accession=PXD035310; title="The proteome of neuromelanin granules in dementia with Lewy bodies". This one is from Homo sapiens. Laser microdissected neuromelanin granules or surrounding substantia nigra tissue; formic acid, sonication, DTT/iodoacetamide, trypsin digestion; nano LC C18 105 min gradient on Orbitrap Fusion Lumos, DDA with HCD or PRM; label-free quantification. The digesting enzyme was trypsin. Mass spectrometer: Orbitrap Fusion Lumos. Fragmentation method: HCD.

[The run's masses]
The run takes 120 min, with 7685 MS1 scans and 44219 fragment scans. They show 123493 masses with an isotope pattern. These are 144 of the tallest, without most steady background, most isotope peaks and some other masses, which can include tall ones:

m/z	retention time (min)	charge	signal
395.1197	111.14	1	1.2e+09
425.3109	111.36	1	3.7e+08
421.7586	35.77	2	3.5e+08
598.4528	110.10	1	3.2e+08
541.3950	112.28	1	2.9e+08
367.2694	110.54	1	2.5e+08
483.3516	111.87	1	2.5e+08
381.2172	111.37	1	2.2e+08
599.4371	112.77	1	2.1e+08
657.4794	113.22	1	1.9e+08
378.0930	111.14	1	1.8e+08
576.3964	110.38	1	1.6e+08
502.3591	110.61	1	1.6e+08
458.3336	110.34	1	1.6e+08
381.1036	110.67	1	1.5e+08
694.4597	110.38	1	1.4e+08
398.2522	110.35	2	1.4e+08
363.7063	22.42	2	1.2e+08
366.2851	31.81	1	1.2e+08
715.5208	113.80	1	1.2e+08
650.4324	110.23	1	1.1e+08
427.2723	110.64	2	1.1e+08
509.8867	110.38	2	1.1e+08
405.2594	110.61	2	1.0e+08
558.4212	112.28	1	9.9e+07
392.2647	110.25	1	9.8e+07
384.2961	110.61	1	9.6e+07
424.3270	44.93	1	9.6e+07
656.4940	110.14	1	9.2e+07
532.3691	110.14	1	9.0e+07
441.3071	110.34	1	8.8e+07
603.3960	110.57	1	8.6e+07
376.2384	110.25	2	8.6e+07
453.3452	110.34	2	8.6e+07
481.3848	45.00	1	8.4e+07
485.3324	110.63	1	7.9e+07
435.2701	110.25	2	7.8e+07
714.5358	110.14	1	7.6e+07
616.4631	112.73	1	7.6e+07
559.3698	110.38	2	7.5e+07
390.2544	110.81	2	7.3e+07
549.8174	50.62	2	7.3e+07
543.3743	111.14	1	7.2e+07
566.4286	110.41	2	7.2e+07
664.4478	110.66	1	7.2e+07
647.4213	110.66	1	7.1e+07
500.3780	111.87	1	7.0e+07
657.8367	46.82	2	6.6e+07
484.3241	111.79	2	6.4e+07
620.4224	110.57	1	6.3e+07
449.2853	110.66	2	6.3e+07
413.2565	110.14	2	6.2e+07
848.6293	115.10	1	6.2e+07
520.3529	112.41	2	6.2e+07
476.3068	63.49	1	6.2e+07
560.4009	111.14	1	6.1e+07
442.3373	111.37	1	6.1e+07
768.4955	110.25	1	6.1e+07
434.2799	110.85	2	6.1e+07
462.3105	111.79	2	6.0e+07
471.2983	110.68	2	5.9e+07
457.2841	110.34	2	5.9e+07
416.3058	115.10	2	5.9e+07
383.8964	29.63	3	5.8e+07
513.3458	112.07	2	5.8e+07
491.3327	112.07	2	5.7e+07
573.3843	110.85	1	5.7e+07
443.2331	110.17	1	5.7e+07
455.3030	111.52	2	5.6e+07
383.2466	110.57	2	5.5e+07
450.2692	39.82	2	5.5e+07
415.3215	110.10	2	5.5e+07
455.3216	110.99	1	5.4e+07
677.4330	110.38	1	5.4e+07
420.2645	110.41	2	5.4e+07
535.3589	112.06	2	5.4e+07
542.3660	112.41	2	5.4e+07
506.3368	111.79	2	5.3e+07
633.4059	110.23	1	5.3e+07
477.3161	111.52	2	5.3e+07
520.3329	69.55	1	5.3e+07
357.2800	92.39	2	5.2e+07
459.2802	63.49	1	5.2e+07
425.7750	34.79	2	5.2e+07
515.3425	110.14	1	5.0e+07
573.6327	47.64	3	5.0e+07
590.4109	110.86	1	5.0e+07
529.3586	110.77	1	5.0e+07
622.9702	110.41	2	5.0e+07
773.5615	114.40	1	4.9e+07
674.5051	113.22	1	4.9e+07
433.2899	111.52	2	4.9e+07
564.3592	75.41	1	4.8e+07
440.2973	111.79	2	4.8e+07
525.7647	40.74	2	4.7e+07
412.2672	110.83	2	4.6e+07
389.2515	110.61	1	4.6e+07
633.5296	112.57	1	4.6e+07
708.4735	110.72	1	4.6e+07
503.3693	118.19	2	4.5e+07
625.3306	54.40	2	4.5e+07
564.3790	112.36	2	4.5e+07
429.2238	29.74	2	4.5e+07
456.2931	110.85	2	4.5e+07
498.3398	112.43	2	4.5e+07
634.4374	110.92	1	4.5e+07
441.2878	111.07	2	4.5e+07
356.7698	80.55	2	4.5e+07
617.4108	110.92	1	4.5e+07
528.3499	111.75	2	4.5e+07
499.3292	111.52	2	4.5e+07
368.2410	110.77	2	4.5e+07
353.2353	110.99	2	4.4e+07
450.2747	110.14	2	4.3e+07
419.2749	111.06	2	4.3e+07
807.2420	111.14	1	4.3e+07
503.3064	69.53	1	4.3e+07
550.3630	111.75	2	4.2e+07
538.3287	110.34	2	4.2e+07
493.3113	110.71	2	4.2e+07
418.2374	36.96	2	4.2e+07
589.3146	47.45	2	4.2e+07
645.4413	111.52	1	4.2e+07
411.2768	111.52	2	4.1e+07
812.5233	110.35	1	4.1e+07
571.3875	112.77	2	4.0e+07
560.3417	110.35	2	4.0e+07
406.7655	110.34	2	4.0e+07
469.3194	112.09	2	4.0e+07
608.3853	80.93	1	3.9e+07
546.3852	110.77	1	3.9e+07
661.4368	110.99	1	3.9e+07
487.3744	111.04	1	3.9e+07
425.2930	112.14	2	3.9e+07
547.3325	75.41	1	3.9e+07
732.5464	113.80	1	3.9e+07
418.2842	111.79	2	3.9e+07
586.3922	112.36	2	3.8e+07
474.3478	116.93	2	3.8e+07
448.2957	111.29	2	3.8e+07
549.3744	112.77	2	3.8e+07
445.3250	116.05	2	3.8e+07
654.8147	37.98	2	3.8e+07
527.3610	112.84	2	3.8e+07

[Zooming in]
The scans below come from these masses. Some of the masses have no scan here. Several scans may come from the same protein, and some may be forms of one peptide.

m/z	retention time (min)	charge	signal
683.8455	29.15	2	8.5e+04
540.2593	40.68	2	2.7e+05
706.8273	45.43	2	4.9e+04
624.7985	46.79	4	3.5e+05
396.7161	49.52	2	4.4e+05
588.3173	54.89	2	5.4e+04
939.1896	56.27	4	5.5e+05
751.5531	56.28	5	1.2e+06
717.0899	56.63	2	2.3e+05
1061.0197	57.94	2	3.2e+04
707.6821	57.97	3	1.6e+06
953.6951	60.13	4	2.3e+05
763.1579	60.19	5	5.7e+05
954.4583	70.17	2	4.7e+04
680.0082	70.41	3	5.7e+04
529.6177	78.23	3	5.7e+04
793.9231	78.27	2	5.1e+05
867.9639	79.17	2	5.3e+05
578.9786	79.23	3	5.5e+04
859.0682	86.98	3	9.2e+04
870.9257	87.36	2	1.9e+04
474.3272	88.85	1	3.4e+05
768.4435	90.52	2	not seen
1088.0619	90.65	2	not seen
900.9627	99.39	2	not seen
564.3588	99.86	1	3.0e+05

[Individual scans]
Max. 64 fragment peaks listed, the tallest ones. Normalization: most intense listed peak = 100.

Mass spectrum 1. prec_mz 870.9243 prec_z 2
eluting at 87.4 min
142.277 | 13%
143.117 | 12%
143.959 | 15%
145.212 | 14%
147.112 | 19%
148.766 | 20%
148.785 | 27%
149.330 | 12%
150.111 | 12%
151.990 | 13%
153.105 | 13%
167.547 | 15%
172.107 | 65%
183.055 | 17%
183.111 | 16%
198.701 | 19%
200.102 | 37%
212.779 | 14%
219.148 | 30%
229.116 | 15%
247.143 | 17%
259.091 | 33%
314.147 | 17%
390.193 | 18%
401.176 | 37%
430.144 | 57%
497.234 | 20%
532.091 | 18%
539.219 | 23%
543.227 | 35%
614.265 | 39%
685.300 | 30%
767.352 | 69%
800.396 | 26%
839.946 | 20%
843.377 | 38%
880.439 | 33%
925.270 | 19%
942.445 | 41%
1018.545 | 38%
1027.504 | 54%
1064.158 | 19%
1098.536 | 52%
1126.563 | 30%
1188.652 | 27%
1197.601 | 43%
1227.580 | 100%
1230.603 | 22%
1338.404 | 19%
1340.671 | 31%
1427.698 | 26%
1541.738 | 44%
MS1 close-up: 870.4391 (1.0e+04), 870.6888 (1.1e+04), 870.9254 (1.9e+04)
Explained peaks:
m/z 147.112: y1 +K
m/z 390.193: y3 +QD
m/z 767.352: y6 +FET
m/z 880.439: y7 +I
m/z 1027.504: y8 +F
m/z 1098.536: y9 +A
m/z 1227.580: y10 +E
m/z 1340.671: y11 +L
m/z 1427.698: y12 +S
m/z 1541.738: y13 +N
m/z 200.102: b2 +(+57.02)-AA
m/z 314.147: b3 +N
m/z 401.176: b4 +S
m/z 497.234: b5-17
m/z 172.107: a2
Putative peptide: (+57.02)-AANSLEAFIFETQDK (55%)

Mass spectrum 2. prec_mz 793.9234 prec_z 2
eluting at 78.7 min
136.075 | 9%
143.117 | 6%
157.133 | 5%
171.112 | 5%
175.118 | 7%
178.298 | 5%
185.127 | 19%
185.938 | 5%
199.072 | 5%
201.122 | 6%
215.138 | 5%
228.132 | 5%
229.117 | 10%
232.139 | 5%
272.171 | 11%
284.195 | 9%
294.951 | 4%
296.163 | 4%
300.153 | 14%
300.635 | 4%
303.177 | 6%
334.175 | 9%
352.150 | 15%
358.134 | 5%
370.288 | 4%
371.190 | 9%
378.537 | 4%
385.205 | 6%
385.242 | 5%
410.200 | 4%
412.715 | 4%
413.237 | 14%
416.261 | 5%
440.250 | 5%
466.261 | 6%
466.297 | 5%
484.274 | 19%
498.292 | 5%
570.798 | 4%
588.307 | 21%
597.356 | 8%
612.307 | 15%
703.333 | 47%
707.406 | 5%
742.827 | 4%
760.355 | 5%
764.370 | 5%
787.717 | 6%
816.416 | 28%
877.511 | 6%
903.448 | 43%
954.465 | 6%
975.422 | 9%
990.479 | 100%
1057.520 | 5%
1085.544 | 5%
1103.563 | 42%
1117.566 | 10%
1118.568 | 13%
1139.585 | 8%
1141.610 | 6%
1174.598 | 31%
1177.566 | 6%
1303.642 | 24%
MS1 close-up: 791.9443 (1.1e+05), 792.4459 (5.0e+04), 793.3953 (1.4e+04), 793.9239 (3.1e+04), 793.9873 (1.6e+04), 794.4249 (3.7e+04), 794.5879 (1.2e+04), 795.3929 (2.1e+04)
Explained peaks:
m/z 175.118: y1 +R
m/z 232.139: y2 +G
m/z 303.177: y3 +A
m/z 416.261: y4 +L
m/z 588.307: y6 +GD
m/z 703.333: y7 +D
m/z 816.416: y8 +L
m/z 903.448: y9 +S
m/z 990.479: y10 +S
m/z 1103.563: y11 +L
m/z 1174.598: y12 +A
m/z 1303.642: y13 +E
m/z 185.127: b2 +LA
m/z 284.195: b3 +V
m/z 413.237: b4 +E
m/z 484.274: b5 +A
m/z 597.356: b6 +L
m/z 1085.544: y11-18
m/z 466.261: b5-18
m/z 157.133: a2
m/z 385.242: a4
m/z 143.117: AV-28 internal
m/z 171.112: AV internal
m/z 201.122: LS internal
m/z 229.117: VE internal
m/z 300.153: AVE internal
m/z 371.190: AVEA internal
Putative peptide: LAVEALSSLDGDLAGR (99%)

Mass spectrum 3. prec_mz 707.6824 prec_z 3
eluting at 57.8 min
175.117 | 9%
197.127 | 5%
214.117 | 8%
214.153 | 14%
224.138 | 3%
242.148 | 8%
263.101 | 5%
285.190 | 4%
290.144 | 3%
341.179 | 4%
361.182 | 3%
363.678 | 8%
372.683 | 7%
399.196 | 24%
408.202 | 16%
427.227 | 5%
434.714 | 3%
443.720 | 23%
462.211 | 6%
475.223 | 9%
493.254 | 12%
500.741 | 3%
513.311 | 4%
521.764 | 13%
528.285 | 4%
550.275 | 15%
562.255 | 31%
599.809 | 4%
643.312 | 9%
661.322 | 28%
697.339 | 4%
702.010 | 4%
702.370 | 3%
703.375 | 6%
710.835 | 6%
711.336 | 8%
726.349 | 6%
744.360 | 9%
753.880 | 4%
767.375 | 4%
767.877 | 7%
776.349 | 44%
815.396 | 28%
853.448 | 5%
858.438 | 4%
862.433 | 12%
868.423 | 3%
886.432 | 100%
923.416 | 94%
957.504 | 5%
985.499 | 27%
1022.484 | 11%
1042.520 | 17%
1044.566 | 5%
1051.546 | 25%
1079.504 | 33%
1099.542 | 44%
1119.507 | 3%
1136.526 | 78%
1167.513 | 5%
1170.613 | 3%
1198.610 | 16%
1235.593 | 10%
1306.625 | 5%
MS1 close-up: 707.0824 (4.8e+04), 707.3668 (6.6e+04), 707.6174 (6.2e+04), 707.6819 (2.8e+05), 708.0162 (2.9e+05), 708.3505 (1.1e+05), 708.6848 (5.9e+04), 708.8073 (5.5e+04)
Explained peaks:
m/z 175.117: y1 +R
m/z 290.144: y2 +D
m/z 361.182: y3 +A
m/z 475.223: y4 +N
m/z 562.255: y5 +S
m/z 661.322: y6 +V
m/z 776.349: y7 +D
m/z 923.416: y8 +F
m/z 462.211: y8(2+)
m/z 1022.484: y9 +V
m/z 1079.504: y10 +G
m/z 1136.526: y11 +G
m/z 1235.593: y12 +V
m/z 1306.625: y13 +A
m/z 528.285: b6
m/z 643.312: b7 +D
m/z 744.360: b8 +T
m/z 372.683: b8(2+)
m/z 815.396: b9 +A
m/z 408.202: b9(2+)
m/z 886.432: b10 +A
m/z 443.720: b10(2+)
m/z 985.499: b11 +V
m/z 493.254: b11(2+)
m/z 1042.520: b12 +G
m/z 521.764: b12(2+)
m/z 1099.542: b13 +G
m/z 550.275: b13(2+)
m/z 1198.610: b14 +V
m/z 599.809: b14(2+)
m/z 1119.507: y11-17
m/z 726.349: b8-18
m/z 363.678: b8-18(2+)
m/z 399.196: b9-18(2+)
m/z 868.423: b10-18
m/z 434.714: b10-18(2+)
m/z 858.438: a10
m/z 957.504: a11
m/z 1170.613: a14
m/z 214.117: GGV internal
m/z 242.148: AAV internal
m/z 263.101: FD internal
Putative peptide: RGTGGVDTAAVGGVFDVSNADR (99%)

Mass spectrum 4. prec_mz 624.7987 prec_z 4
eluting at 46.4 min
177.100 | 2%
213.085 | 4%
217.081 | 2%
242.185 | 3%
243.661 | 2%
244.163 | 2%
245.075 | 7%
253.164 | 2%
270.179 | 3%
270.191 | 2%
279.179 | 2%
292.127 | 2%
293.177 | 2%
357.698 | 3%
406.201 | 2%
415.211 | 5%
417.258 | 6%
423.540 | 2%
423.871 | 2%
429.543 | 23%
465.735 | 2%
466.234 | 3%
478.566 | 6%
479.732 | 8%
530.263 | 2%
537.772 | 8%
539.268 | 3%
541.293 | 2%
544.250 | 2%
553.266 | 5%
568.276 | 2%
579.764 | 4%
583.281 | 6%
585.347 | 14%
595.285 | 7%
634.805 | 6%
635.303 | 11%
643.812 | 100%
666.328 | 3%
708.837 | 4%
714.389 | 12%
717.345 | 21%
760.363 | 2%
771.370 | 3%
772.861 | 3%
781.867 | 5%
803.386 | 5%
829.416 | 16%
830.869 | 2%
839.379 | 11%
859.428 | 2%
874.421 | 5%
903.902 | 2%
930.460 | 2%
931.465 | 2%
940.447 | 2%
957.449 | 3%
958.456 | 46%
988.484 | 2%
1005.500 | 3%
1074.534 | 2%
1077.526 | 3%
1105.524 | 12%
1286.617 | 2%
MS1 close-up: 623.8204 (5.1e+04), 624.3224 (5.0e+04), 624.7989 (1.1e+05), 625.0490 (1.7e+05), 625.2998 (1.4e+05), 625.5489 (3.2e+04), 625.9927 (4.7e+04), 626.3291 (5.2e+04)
Explained peaks:
m/z 270.191: b2 +LR
m/z 417.258: b3 +F
m/z 585.347: b5 +PA
m/z 293.177: b5(2+)
m/z 714.389: b6 +E
m/z 357.698: b6(2+)
m/z 829.416: b7 +D
m/z 415.211: b7(2+)
m/z 958.456: b8 +E
m/z 479.732: b8(2+)
m/z 1105.524: b9 +F
m/z 553.266: b9(2+)
m/z 253.164: b2-17
m/z 940.447: b8-18
m/z 930.460: a8
m/z 1077.526: a9
m/z 931.465: a8+i
Putative peptide: LRFPAEDEFPDLSAHNNH(+57.02)MAK (15%); alternatively LRFPAEDEFPDLSAH(+57.02)NNHMAK (15%); alternatively LRFPAEDEFPDLSAHNNHM(+57.02)AK (5%)
Too few site-determining ions to place the modification firmly.

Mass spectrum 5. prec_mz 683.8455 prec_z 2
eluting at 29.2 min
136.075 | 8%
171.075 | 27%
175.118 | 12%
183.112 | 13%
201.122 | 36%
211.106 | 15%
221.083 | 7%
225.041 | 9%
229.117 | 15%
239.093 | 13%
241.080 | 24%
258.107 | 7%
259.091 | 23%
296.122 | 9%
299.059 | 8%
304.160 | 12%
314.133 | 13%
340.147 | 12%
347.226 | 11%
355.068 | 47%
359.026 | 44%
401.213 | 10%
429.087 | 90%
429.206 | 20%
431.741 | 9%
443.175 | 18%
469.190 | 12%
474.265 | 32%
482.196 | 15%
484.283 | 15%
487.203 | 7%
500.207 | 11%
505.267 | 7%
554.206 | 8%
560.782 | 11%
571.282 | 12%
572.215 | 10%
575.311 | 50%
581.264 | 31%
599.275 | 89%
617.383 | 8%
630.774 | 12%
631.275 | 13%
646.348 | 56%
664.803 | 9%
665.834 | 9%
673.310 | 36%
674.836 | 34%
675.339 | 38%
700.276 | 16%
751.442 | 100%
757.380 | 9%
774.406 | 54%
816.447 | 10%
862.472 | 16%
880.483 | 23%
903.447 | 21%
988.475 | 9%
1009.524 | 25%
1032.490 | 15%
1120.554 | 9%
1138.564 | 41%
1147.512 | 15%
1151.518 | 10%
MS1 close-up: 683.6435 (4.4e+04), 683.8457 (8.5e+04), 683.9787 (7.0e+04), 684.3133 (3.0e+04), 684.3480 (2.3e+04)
Explained peaks:
m/z 347.226: y3 +SLK
m/z 484.283: y4 +H
m/z 751.442: y7 +PGI
m/z 880.483: y8 +E
m/z 1009.524: y9 +E
m/z 505.267: y9(2+)
m/z 1138.564: y10 +E
m/z 229.117: b2 +EV
m/z 487.203: b4 +EE
m/z 862.472: y8-18
m/z 431.741: y8-18(2+)
m/z 1120.554: y10-18
m/z 560.782: y10-18(2+)
m/z 211.106: b2-18
m/z 340.147: b3-18
m/z 469.190: b4-18
m/z 201.122: a2
m/z 674.836: parent-18(2+)
m/z 675.339: parent-18(2+)+i
Putative peptide: EVEEEPGIHSLK (99%)

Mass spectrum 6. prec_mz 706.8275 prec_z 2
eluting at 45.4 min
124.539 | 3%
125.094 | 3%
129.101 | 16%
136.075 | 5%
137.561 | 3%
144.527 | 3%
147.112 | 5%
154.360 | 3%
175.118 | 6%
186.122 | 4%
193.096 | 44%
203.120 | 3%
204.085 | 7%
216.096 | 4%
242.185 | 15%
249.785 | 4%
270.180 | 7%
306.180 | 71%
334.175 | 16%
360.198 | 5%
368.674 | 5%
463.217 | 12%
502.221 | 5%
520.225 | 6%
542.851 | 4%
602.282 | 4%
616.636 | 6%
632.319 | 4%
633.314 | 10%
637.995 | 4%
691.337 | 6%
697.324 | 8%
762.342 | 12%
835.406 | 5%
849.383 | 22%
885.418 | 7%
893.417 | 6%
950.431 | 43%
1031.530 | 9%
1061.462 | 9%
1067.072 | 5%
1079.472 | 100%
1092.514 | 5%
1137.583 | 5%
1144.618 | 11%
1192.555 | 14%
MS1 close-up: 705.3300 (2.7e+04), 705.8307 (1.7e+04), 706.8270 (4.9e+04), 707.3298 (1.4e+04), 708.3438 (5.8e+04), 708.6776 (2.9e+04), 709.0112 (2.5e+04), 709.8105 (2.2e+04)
Explained peaks:
m/z 175.118: y1 +R
m/z 360.198: y4 +GGA
m/z 520.225: y5 +C(+57.02)
m/z 633.314: y6 +L
m/z 762.342: y7 +E
m/z 849.383: y8 +S
m/z 950.431: y9 +T
m/z 1079.472: y10 +E
m/z 1192.555: y11 +I
m/z 334.175: b2 +(+57.02)-YI
m/z 463.217: b3 +E
m/z 893.417: b7
m/z 1061.462: y10-18
m/z 193.096: a1
m/z 306.180: a2
m/z 136.075: immonium Y
Putative peptide: (+57.02)-YIETSELC(+57.02)GGAR (85%)

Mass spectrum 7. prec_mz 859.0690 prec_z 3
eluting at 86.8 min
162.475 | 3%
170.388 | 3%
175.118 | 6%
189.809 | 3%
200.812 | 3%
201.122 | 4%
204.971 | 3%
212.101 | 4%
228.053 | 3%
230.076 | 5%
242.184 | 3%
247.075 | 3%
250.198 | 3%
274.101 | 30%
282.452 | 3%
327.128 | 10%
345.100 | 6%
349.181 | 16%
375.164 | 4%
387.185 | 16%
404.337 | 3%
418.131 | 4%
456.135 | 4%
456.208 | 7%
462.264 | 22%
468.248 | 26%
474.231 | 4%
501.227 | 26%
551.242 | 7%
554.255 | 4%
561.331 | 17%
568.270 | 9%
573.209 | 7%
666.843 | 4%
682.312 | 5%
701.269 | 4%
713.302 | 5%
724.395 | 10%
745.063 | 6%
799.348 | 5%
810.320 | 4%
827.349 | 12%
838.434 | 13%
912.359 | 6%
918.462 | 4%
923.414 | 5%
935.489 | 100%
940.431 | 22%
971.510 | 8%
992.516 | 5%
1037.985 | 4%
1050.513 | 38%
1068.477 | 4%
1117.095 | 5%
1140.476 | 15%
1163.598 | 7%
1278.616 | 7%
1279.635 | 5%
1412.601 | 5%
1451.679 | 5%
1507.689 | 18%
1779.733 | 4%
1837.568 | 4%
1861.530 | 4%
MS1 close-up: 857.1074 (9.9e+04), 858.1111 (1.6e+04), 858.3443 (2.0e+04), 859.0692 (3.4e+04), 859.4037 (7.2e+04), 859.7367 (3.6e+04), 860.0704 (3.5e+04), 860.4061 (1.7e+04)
Explained peaks:
m/z 175.118: y1 +R
m/z 349.181: y3 +SS
m/z 462.264: y4 +L
m/z 561.331: y5 +V
m/z 724.395: y6 +Y
m/z 838.434: y7 +N
m/z 935.489: y8 +P
m/z 468.248: y8(2+)
m/z 1050.513: y9 +D
m/z 1163.598: y10 +L
m/z 1278.616: y11 +D
m/z 1507.689: y14 +GGD
m/z 1037.985: y19(2+)
m/z 274.101: b2 +(+57.02)-TD
m/z 387.185: b3 +L
m/z 501.227: b4 +N
m/z 713.302: b6 +PD
m/z 827.349: b7 +N
m/z 940.431: b8 +L
m/z 918.462: y8-17
m/z 810.320: b7-17
m/z 799.348: a7
m/z 201.122: LS internal
m/z 212.101: NP internal
m/z 230.076: DN internal
m/z 327.128: NPD internal
m/z 345.100: GGDD internal
m/z 375.164: PNY internal
m/z 474.231: PNYV internal
m/z 568.270: PDNLQ internal
Putative peptide: (+57.02)-TDLNPDNLQGGDDLDPNYVLSSR (60%); alternatively TD(+57.02)LNPDNLQGGDDLDPNYVLSSR (10%)
Too few site-determining ions to place the modification firmly.

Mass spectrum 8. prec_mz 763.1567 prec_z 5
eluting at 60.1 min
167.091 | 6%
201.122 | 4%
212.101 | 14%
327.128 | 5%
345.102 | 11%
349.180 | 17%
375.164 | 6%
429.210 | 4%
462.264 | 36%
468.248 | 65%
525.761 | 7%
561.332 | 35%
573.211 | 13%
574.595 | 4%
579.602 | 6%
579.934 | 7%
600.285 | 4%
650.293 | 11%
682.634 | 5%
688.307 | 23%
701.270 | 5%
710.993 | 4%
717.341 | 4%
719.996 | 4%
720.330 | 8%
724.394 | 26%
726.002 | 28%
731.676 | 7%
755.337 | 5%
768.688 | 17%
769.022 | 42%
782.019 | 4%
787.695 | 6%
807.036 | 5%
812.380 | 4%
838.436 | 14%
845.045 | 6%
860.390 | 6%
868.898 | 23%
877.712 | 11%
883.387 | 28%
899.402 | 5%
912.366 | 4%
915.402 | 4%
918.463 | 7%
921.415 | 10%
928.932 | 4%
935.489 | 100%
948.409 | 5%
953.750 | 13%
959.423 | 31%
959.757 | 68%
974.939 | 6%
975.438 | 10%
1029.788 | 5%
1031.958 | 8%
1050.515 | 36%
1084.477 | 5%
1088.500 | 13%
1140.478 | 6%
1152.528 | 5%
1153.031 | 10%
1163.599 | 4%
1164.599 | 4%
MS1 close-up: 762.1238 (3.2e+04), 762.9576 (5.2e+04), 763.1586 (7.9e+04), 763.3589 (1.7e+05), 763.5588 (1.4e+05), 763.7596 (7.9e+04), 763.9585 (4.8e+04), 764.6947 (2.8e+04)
Explained peaks:
m/z 349.180: y3 +SSR
m/z 462.264: y4 +L
m/z 561.332: y5 +V
m/z 724.394: y6 +Y
m/z 838.436: y7 +N
m/z 935.489: y8 +P
m/z 468.248: y8(2+)
m/z 1050.515: y9 +D
m/z 525.761: y9(2+)
m/z 1163.599: y10 +L
m/z 579.934: b15(3+)
m/z 975.438: b17(2+) +PD
m/z 1153.031: b20(2+) +NLQ
m/z 769.022: b20(3+)
m/z 807.036: b22(3+) +GG
m/z 921.415: b25(3+) +DDL
m/z 959.757: b26(3+) +D
m/z 1084.477: b29(3+) +PNY
m/z 918.463: y8-17
m/z 860.390: b15-18(2+)
m/z 167.091: a2
m/z 201.122: LS internal
m/z 212.101: NP internal
m/z 327.128: NPD internal
m/z 345.102: GGDD internal
m/z 375.164: PNY internal
m/z 1164.599: y10+i
Putative peptide: HGGYK(+58.01)PSDEHKTDLNPDNLQGGDDLDPNYVLSSR (15%); alternatively HGGYKPSDEHK(+58.01)TDLNPDNLQGGDDLDPNYVLSSR (15%)
Too few site-determining ions to place the modification firmly.

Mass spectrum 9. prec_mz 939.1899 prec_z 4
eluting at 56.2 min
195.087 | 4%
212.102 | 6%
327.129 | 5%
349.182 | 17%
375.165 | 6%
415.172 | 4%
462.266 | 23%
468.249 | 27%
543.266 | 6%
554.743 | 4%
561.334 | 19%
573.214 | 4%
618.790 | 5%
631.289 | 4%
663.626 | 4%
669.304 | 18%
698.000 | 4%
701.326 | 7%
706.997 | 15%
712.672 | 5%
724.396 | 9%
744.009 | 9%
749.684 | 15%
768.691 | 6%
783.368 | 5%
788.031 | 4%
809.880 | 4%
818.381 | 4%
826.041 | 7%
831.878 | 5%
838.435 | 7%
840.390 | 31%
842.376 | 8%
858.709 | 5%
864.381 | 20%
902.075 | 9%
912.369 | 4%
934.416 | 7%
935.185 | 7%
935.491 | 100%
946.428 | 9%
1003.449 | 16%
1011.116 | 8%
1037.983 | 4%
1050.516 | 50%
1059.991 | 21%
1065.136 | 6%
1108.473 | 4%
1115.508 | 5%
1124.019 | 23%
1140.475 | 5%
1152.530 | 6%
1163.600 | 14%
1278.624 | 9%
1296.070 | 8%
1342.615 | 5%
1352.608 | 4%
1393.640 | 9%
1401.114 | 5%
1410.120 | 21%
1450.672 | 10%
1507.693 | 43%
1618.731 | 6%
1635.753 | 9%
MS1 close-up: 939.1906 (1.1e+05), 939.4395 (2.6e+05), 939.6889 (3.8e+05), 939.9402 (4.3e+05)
Explained peaks:
m/z 349.182: y3 +SSR
m/z 462.266: y4 +L
m/z 561.334: y5 +V
m/z 724.396: y6 +Y
m/z 838.435: y7 +N
m/z 935.491: y8 +P
m/z 468.249: y8(2+)
m/z 1050.516: y9 +D
m/z 1163.600: y10 +L
m/z 1278.624: y11 +D
m/z 1450.672: y13 +GD
m/z 1507.693: y14 +G
m/z 1635.753: y15 +Q
m/z 818.381: y15(2+)
m/z 1037.983: y19(2+)
m/z 195.087: b2 +HG
m/z 415.172: b4 +GY
m/z 543.266: b5 +K
m/z 842.376: b8 +PSD
m/z 1108.473: b10 +EH
m/z 554.743: b10(2+)
m/z 618.790: b11(2+) +K
m/z 783.368: b14(2+) +TDL
m/z 840.390: b15(2+) +N
m/z 946.428: b17(2+) +PD
m/z 631.289: b17(3+)
m/z 1003.449: b18(2+) +N
m/z 1059.991: b19(2+) +L
m/z 706.997: b19(3+)
m/z 1124.019: b20(2+) +Q
m/z 749.684: b20(3+)
m/z 1152.530: b21(2+) +G
m/z 768.691: b21(3+)
m/z 826.041: b23(3+) +GD
m/z 1296.070: b24(2+) +D
m/z 864.381: b24(3+)
m/z 1352.608: b25(2+) +L
m/z 902.075: b25(3+)
m/z 1410.120: b26(2+) +D
m/z 1065.136: b29(3+) +PNY
m/z 1618.731: y15-17
m/z 831.878: b15-17(2+)
m/z 1115.508: b20-17(2+)
m/z 1401.114: b26-18(2+)
m/z 212.102: NP internal
m/z 327.129: NPD internal
m/z 375.165: PNY internal
Putative peptide: HGGYKPSDEHKTDLNPDNLQGGDDLDPNYVLSSR (99%)

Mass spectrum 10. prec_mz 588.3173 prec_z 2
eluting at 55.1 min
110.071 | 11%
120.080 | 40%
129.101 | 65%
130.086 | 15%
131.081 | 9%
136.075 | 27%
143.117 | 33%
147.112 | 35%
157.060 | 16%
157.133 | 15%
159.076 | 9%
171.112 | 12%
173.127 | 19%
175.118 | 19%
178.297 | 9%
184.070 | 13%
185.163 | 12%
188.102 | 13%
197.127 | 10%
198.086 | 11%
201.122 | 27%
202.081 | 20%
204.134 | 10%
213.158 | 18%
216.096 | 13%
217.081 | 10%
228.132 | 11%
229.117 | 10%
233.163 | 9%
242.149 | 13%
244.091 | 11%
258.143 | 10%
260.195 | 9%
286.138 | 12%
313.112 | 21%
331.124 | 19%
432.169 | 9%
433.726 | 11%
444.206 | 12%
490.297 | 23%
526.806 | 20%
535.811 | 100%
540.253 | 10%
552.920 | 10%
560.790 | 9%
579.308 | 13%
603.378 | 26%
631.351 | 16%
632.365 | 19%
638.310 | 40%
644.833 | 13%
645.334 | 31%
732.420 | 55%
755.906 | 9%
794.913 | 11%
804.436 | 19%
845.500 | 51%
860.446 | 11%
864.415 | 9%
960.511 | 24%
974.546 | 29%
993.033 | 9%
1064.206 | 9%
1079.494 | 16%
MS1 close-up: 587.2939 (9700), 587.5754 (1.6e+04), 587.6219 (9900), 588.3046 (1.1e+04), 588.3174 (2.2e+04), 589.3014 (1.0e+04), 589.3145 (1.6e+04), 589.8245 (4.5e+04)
Explained peaks:
m/z 175.118: y1 +R
m/z 490.297: y4 +TLT
m/z 603.378: y5 +I
m/z 732.420: y6 +E
m/z 845.500: y7 +L
m/z 974.546: y8 +E
m/z 202.081: b2 +(+57.02)-GS
m/z 331.124: b3 +E
m/z 444.206: b4 +L
m/z 184.070: b2-18
m/z 313.112: b3-18
m/z 579.308: parent-18(2+)
Putative peptide: (+57.02)-GSELEITLTR (70%)

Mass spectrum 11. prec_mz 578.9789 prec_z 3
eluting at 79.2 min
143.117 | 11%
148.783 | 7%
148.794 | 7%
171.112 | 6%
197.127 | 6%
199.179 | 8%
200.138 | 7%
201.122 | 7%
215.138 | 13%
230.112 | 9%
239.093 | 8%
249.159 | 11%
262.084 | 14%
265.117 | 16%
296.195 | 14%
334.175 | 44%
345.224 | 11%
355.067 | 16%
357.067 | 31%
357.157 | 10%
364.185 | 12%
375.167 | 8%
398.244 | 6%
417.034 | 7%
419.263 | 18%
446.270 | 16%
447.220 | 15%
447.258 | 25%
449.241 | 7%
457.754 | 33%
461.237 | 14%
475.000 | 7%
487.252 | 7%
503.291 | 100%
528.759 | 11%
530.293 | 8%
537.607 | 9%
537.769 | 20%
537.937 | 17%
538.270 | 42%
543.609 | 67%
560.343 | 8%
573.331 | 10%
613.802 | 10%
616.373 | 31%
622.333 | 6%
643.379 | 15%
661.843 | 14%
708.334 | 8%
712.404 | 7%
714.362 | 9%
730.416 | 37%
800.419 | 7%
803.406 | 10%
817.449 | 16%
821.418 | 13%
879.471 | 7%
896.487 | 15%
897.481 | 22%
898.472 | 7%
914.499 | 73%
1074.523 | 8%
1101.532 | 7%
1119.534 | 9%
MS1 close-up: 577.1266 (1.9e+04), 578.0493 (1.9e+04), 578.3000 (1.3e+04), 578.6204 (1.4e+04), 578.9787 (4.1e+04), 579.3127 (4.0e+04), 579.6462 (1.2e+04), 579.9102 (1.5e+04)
Explained peaks:
m/z 345.224: y3 +GLR
m/z 446.270: y4 +T
m/z 503.291: y5 +G
m/z 616.373: y6 +L
m/z 730.416: y7 +N
m/z 817.449: y8 +S
m/z 914.499: y9 +P
m/z 457.754: y9(2+)
m/z 1074.523: y10 +C(+57.02)
m/z 537.769: y10(2+)
m/z 171.112: b2 +LG
m/z 334.175: b3 +Y
m/z 447.258: b4 +I
m/z 560.343: b5 +L
m/z 821.418: b7 +TC(+57.02)
m/z 1119.534: b10 +PSN
m/z 712.404: y7-18
m/z 800.419: y8-17
m/z 896.487: y9-18
m/z 897.481: y9-17
m/z 449.241: y9-17(2+)
m/z 528.759: y10-18(2+)
m/z 643.379: b6-18
m/z 803.406: b7-18
m/z 1101.532: b10-18
m/z 143.117: a2
m/z 419.263: a4
m/z 197.127: LT-18 internal
m/z 215.138: LT internal
m/z 262.084: TC(+57.02) internal
m/z 357.157: LTC(+57.02)-18 internal
m/z 375.167: LTC(+57.02) internal
Putative peptide: LGYILTC(+57.02)PSNLGTGLR (99%)

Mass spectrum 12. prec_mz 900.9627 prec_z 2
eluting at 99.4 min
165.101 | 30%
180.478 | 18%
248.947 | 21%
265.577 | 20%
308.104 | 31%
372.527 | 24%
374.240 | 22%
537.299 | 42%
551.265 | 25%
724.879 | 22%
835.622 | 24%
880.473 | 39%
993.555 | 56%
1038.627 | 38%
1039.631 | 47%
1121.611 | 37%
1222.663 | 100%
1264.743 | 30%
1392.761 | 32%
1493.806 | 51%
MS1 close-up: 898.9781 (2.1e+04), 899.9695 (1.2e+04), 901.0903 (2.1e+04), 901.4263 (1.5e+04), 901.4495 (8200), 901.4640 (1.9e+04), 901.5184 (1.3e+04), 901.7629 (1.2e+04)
Explained peaks:
m/z 537.299: y4
m/z 880.473: y7 +ETL
m/z 993.555: y8 +I
m/z 1121.611: y9 +Q
m/z 1222.663: y10 +T
m/z 1392.761: y12 +GL
m/z 1493.806: y13 +T
m/z 308.104: b2 +FC(+57.02)
Putative peptide: FC(+57.02)TGLTQIETLFK(+27.99)SK (80%); alternatively FC(+57.02)TGLTQIETLFKSK(+27.99) (10%)
Too few site-determining ions to place the modification firmly.

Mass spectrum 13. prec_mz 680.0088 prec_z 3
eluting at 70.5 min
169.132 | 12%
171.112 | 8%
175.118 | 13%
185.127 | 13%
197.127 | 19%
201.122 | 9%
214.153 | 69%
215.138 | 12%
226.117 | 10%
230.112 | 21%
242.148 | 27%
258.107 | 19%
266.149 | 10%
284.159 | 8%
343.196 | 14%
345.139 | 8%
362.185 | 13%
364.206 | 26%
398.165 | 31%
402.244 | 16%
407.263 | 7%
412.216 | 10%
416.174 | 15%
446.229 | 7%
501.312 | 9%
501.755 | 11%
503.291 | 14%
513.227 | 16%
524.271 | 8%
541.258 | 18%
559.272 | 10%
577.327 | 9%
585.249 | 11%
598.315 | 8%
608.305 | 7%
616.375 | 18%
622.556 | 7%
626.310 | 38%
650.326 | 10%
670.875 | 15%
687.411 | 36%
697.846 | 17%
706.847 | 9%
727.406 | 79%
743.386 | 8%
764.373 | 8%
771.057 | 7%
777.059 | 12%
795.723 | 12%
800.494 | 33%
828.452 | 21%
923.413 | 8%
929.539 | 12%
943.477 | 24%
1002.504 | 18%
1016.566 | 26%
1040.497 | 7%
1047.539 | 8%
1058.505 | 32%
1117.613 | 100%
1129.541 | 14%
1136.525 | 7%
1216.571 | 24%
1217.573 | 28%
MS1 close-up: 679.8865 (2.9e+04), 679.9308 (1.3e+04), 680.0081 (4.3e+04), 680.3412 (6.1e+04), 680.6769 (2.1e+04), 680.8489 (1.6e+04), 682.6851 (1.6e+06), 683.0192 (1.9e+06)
Explained peaks:
m/z 175.118: y1 +R
m/z 402.244: y3 +LN
m/z 501.312: y4 +V
m/z 727.406: y6 +PE
m/z 364.206: y6(2+)
m/z 828.452: y7 +T
m/z 943.477: y8 +D
m/z 1058.505: y9 +D
m/z 1129.541: y10 +A
m/z 1216.571: y11 +S
m/z 706.847: y13(2+) +PV
m/z 258.107: b2 +(+57.02)-AE
m/z 345.139: b3 +S
m/z 416.174: b4 +A
m/z 513.227: b5 +P
m/z 626.310: b6 +L
m/z 1040.497: y9-18
m/z 697.846: y13-18(2+)
m/z 398.165: b4-18
m/z 608.305: b6-18
m/z 230.112: a2
m/z 598.315: a6
m/z 266.149: PVS-18 internal
m/z 284.159: PVS internal
m/z 407.263: PLPV internal
m/z 585.249: PVSADD internal
m/z 1217.573: y11+i
Putative peptide: (+57.02)-AESAPLPVSADDTPEVLNR (70%)

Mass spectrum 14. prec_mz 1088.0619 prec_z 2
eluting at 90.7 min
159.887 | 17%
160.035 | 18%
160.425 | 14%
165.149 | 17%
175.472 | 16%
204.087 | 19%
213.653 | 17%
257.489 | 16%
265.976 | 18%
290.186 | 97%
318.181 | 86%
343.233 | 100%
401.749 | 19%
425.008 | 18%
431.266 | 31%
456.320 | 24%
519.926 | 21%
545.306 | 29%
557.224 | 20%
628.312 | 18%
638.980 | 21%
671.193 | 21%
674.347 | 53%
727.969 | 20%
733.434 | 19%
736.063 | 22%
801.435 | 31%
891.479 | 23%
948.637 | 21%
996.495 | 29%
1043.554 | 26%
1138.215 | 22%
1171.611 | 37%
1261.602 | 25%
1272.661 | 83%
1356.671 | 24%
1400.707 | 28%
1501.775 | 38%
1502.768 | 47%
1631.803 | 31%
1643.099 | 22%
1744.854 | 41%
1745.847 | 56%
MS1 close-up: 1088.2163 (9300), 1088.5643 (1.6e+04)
Explained peaks:
m/z 343.233: y3 +PVK
m/z 456.320: y4 +I
m/z 801.435: y7 +TED
m/z 1043.554: y9 +EI
m/z 1171.611: y10 +Q
m/z 1272.661: y11 +T
m/z 1400.707: y12 +Q
m/z 1501.775: y13 +T
m/z 1744.854: y15 +NE
m/z 318.181: b2 +(+57.02)-LF
m/z 431.266: b3 +L
m/z 545.306: b4 +N
m/z 674.347: b5 +E
m/z 1261.602: b10
m/z 628.312: y11-17(2+)
m/z 1356.671: b11-18
m/z 290.186: a2
m/z 1502.768: y13+i
m/z 1745.847: y15+i
Putative peptide: (+57.02)-LFLNETQTQEITEDIPVK (70%)

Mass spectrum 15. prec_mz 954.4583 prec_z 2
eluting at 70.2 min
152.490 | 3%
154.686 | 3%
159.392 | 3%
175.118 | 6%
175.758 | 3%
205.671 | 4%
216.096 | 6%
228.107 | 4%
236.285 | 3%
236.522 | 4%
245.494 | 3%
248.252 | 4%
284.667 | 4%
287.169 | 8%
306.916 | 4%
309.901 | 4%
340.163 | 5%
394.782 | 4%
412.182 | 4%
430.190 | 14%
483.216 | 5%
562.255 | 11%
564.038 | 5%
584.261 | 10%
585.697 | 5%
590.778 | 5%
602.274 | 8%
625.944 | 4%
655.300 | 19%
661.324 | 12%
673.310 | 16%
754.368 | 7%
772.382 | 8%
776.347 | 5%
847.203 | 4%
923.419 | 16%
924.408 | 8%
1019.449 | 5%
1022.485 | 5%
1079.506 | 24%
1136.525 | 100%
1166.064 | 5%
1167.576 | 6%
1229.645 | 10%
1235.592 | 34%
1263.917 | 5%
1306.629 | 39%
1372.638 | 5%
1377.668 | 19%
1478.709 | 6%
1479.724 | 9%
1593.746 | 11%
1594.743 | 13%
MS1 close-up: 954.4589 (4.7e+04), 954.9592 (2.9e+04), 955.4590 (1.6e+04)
Relative to scan 3, this peptide measures about 213.12 Da lighter. Shared peaks include scan 3's y6, y7, y8, y9, y10, y11, y12 and y13. Shifted by that mass: scan 3's b7 to 430.190 (b5 here), b9 to 602.274 (b7 here), b10 to 673.310 (b8 here), b11 to 772.382 (b9 here).
Explained peaks:
m/z 175.118: y1 +R
m/z 562.255: y5
m/z 661.324: y6 +V
m/z 776.347: y7 +D
m/z 923.419: y8 +F
m/z 1022.485: y9 +V
m/z 1079.506: y10 +G
m/z 1136.525: y11 +G
m/z 1235.592: y12 +V
m/z 1306.629: y13 +A
m/z 1377.668: y14 +A
m/z 1478.709: y15 +T
m/z 1593.746: y16 +D
m/z 216.096: b3 +TGG
m/z 430.190: b5 +VD
m/z 602.274: b7 +TA
m/z 673.310: b8 +A
m/z 772.382: b9 +V
m/z 412.182: b5-18
m/z 584.261: b7-18
m/z 655.300: b8-18
m/z 754.368: b9-18
m/z 1479.724: y15+i
m/z 1594.743: y16+i
Putative peptide: TGGVDTAAVGGVFDVSNADR (99%)

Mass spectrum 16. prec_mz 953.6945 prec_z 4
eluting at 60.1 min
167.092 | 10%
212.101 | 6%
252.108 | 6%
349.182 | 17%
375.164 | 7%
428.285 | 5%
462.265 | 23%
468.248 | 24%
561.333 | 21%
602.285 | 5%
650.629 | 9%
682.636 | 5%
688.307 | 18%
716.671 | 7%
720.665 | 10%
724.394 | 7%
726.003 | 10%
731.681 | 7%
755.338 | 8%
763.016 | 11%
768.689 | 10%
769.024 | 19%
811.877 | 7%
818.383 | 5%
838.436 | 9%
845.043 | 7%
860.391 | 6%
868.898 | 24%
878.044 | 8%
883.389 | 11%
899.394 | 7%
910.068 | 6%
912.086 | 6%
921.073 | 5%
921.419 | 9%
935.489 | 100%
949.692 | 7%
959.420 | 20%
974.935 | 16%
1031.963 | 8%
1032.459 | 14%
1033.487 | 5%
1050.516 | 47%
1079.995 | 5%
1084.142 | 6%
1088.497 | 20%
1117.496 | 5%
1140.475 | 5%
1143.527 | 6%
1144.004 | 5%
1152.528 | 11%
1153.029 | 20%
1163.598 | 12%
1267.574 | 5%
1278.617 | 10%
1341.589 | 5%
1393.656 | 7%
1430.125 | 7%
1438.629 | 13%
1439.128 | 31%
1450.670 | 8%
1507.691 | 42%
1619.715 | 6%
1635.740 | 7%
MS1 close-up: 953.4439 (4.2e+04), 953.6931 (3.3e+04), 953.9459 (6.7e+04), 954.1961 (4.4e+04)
Explained peaks:
m/z 349.182: y3 +SSR
m/z 462.265: y4 +L
m/z 561.333: y5 +V
m/z 724.394: y6 +Y
m/z 838.436: y7 +N
m/z 935.489: y8 +P
m/z 468.248: y8(2+)
m/z 1050.516: y9 +D
m/z 1163.598: y10 +L
m/z 1278.617: y11 +D
m/z 1393.656: y12 +D
m/z 1450.670: y13 +G
m/z 1507.691: y14 +G
m/z 1635.740: y15 +Q
m/z 818.383: y15(2+)
m/z 252.108: b3 +HGG
m/z 650.629: b17(3+)
m/z 1032.459: b18(2+) +N
m/z 1153.029: b20(2+) +LQ
m/z 769.024: b20(3+)
m/z 1267.574: b23(2+) +GGD
m/z 921.419: b25(3+) +DL
m/z 1439.128: b26(2+) +D
m/z 1117.496: b30(3+)
m/z 1033.487: y9-17
m/z 860.391: b15-18(2+)
m/z 1079.995: b19-18(2+)
m/z 1144.004: b20-18(2+)
m/z 1430.125: b26-18(2+)
m/z 167.092: a2
m/z 212.101: NP internal
m/z 375.164: PNY internal
Putative peptide: HGGYK(+58.01)PSDEHKTDLNPDNLQGGDDLDPNYVLSSR (15%); alternatively HGGYKPSDEHK(+58.01)TDLNPDNLQGGDDLDPNYVLSSR (15%)
Too few site-determining ions to place the modification firmly.

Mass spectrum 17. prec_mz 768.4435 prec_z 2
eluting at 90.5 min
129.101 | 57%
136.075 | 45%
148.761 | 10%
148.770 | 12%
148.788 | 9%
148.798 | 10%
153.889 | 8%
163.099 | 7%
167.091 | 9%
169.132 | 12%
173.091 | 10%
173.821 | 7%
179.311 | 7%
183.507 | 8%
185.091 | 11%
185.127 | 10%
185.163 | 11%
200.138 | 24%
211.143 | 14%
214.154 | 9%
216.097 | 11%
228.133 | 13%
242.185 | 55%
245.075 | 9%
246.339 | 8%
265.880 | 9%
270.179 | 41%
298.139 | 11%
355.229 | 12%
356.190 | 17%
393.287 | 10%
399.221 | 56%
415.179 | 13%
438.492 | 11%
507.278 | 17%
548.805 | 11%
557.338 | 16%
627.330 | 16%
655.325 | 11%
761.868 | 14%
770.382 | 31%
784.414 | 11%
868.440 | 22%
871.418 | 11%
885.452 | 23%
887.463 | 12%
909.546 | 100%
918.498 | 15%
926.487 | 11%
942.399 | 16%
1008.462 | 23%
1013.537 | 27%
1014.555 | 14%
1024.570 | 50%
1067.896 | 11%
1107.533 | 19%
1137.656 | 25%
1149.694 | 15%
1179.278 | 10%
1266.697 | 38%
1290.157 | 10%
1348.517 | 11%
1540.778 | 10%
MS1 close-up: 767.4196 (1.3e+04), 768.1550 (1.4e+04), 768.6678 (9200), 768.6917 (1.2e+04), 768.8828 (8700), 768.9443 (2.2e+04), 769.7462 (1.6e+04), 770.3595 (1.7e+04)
Explained peaks:
m/z 557.338: y5
m/z 909.546: y9
m/z 1024.570: y10 +D
m/z 1137.656: y11 +L
m/z 1266.697: y12 +E
m/z 270.179: b2 +(+57.02)-VL
m/z 399.221: b3 +E
m/z 627.330: b5 +LD
m/z 129.101: a1
m/z 242.185: a2
Putative peptide: (+57.02)-VLELDPALAPVVSR (30%)

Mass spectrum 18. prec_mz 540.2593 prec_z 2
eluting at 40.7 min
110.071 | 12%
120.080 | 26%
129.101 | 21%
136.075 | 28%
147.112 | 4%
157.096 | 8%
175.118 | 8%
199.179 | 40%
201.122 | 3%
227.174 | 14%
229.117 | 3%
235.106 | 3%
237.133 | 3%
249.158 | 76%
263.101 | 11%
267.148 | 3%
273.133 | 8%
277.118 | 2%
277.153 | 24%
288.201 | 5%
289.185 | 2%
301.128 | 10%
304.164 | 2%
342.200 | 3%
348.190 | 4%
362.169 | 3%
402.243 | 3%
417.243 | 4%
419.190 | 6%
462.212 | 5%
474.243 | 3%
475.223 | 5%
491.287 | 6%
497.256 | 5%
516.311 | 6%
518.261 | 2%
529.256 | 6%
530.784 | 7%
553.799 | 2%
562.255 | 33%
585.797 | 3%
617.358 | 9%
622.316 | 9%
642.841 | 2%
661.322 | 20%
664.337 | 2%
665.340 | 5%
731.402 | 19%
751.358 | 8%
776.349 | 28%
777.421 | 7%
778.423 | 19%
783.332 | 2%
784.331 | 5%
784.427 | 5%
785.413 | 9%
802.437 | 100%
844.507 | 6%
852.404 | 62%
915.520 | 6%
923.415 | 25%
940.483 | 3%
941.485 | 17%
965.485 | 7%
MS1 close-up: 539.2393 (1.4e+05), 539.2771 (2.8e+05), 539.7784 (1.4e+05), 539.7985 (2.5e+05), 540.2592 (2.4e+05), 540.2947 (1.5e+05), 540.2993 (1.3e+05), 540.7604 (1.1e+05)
Compared with scan 15, this peptide measures about 828.40 Da lighter. The peaks in common include scan 15's y1, y5, y6, y7 and y8.
Explained peaks:
m/z 175.118: y1 +R
m/z 475.223: y4 +NAD
m/z 562.255: y5 +S
m/z 661.322: y6 +V
m/z 776.349: y7 +D
m/z 923.415: y8 +F
m/z 462.212: y8(2+)
m/z 157.096: b2 +GV
m/z 304.164: b3 +F
m/z 419.190: b4 +D
m/z 518.261: b5 +V
m/z 129.101: a2
m/z 362.169: VFD internal
m/z 120.080: immonium F
Putative peptide: GVFDVSNADR (99%)

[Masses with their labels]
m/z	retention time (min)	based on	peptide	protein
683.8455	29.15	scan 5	EVEEEPGIHSLK	HYOU1
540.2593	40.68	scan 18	GVFDVSNADR	CKB
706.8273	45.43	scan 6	(+57.02)-YIETSELC(+57.02)GGAR	DNM1L
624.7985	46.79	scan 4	LRFPAEDEFPDLSAHNNH(+57.02)MAK (only a guess)	CKB, if the peptide is right
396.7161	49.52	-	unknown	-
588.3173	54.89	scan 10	(+57.02)-GSELEITLTR (uncertain)	IARS1, if the peptide is right
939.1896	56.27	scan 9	HGGYKPSDEHKTDLNPDNLQGGDDLDPNYVLSSR	CKB
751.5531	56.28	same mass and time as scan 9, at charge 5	HGGYKPSDEHKTDLNPDNLQGGDDLDPNYVLSSR	CKB
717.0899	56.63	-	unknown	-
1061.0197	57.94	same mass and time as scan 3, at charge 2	RGTGGVDTAAVGGVFDVSNADR	CKB
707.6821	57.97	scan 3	RGTGGVDTAAVGGVFDVSNADR	CKB
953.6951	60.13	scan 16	HGGYK(+58.01)PSDEHKTDLNPDNLQGGDDLDPNYVLSSR (only a guess)	CKB, if the peptide is right
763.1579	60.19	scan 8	HGGYK(+58.01)PSDEHKTDLNPDNLQGGDDLDPNYVLSSR (only a guess)	CKB, if the peptide is right
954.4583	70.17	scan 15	TGGVDTAAVGGVFDVSNADR	CKB
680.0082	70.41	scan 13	(+57.02)-AESAPLPVSADDTPEVLNR (uncertain)	CDS2, if the peptide is right
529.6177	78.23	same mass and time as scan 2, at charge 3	LAVEALSSLDGDLAGR	CKB
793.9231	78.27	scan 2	LAVEALSSLDGDLAGR	CKB
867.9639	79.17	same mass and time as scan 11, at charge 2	LGYILTC(+57.02)PSNLGTGLR	CKB (or a close relative)
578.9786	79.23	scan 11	LGYILTC(+57.02)PSNLGTGLR	CKB (or a close relative)
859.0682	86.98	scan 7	(+57.02)-TDLNPDNLQGGDDLDPNYVLSSR (uncertain)	CKB, if the peptide is right
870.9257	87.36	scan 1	(+57.02)-AANSLEAFIFETQDK (uncertain)	HYOU1, if the peptide is right
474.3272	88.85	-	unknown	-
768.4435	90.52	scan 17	(+57.02)-VLELDPALAPVVSR (only a guess)	AIP, if the peptide is right
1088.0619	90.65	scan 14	(+57.02)-LFLNETQTQEITEDIPVK (uncertain)	IARS1, if the peptide is right
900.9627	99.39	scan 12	FC(+57.02)TGLTQIETLFK(+27.99)SK (site uncertain)	CKB
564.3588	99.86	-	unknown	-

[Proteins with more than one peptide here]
- Scans 2, 3, 9, 11, 12, 15 and 18: 7 peptides of Creatine kinase B-type (CKB, P12277). These scans cover residues 97-130, 157-172, 253-267, 277-292 and 320-341 of its 381 residues. 1 of the peptides could also come from a close relative. Scans 4, 7, 8 and 16 may belong here too.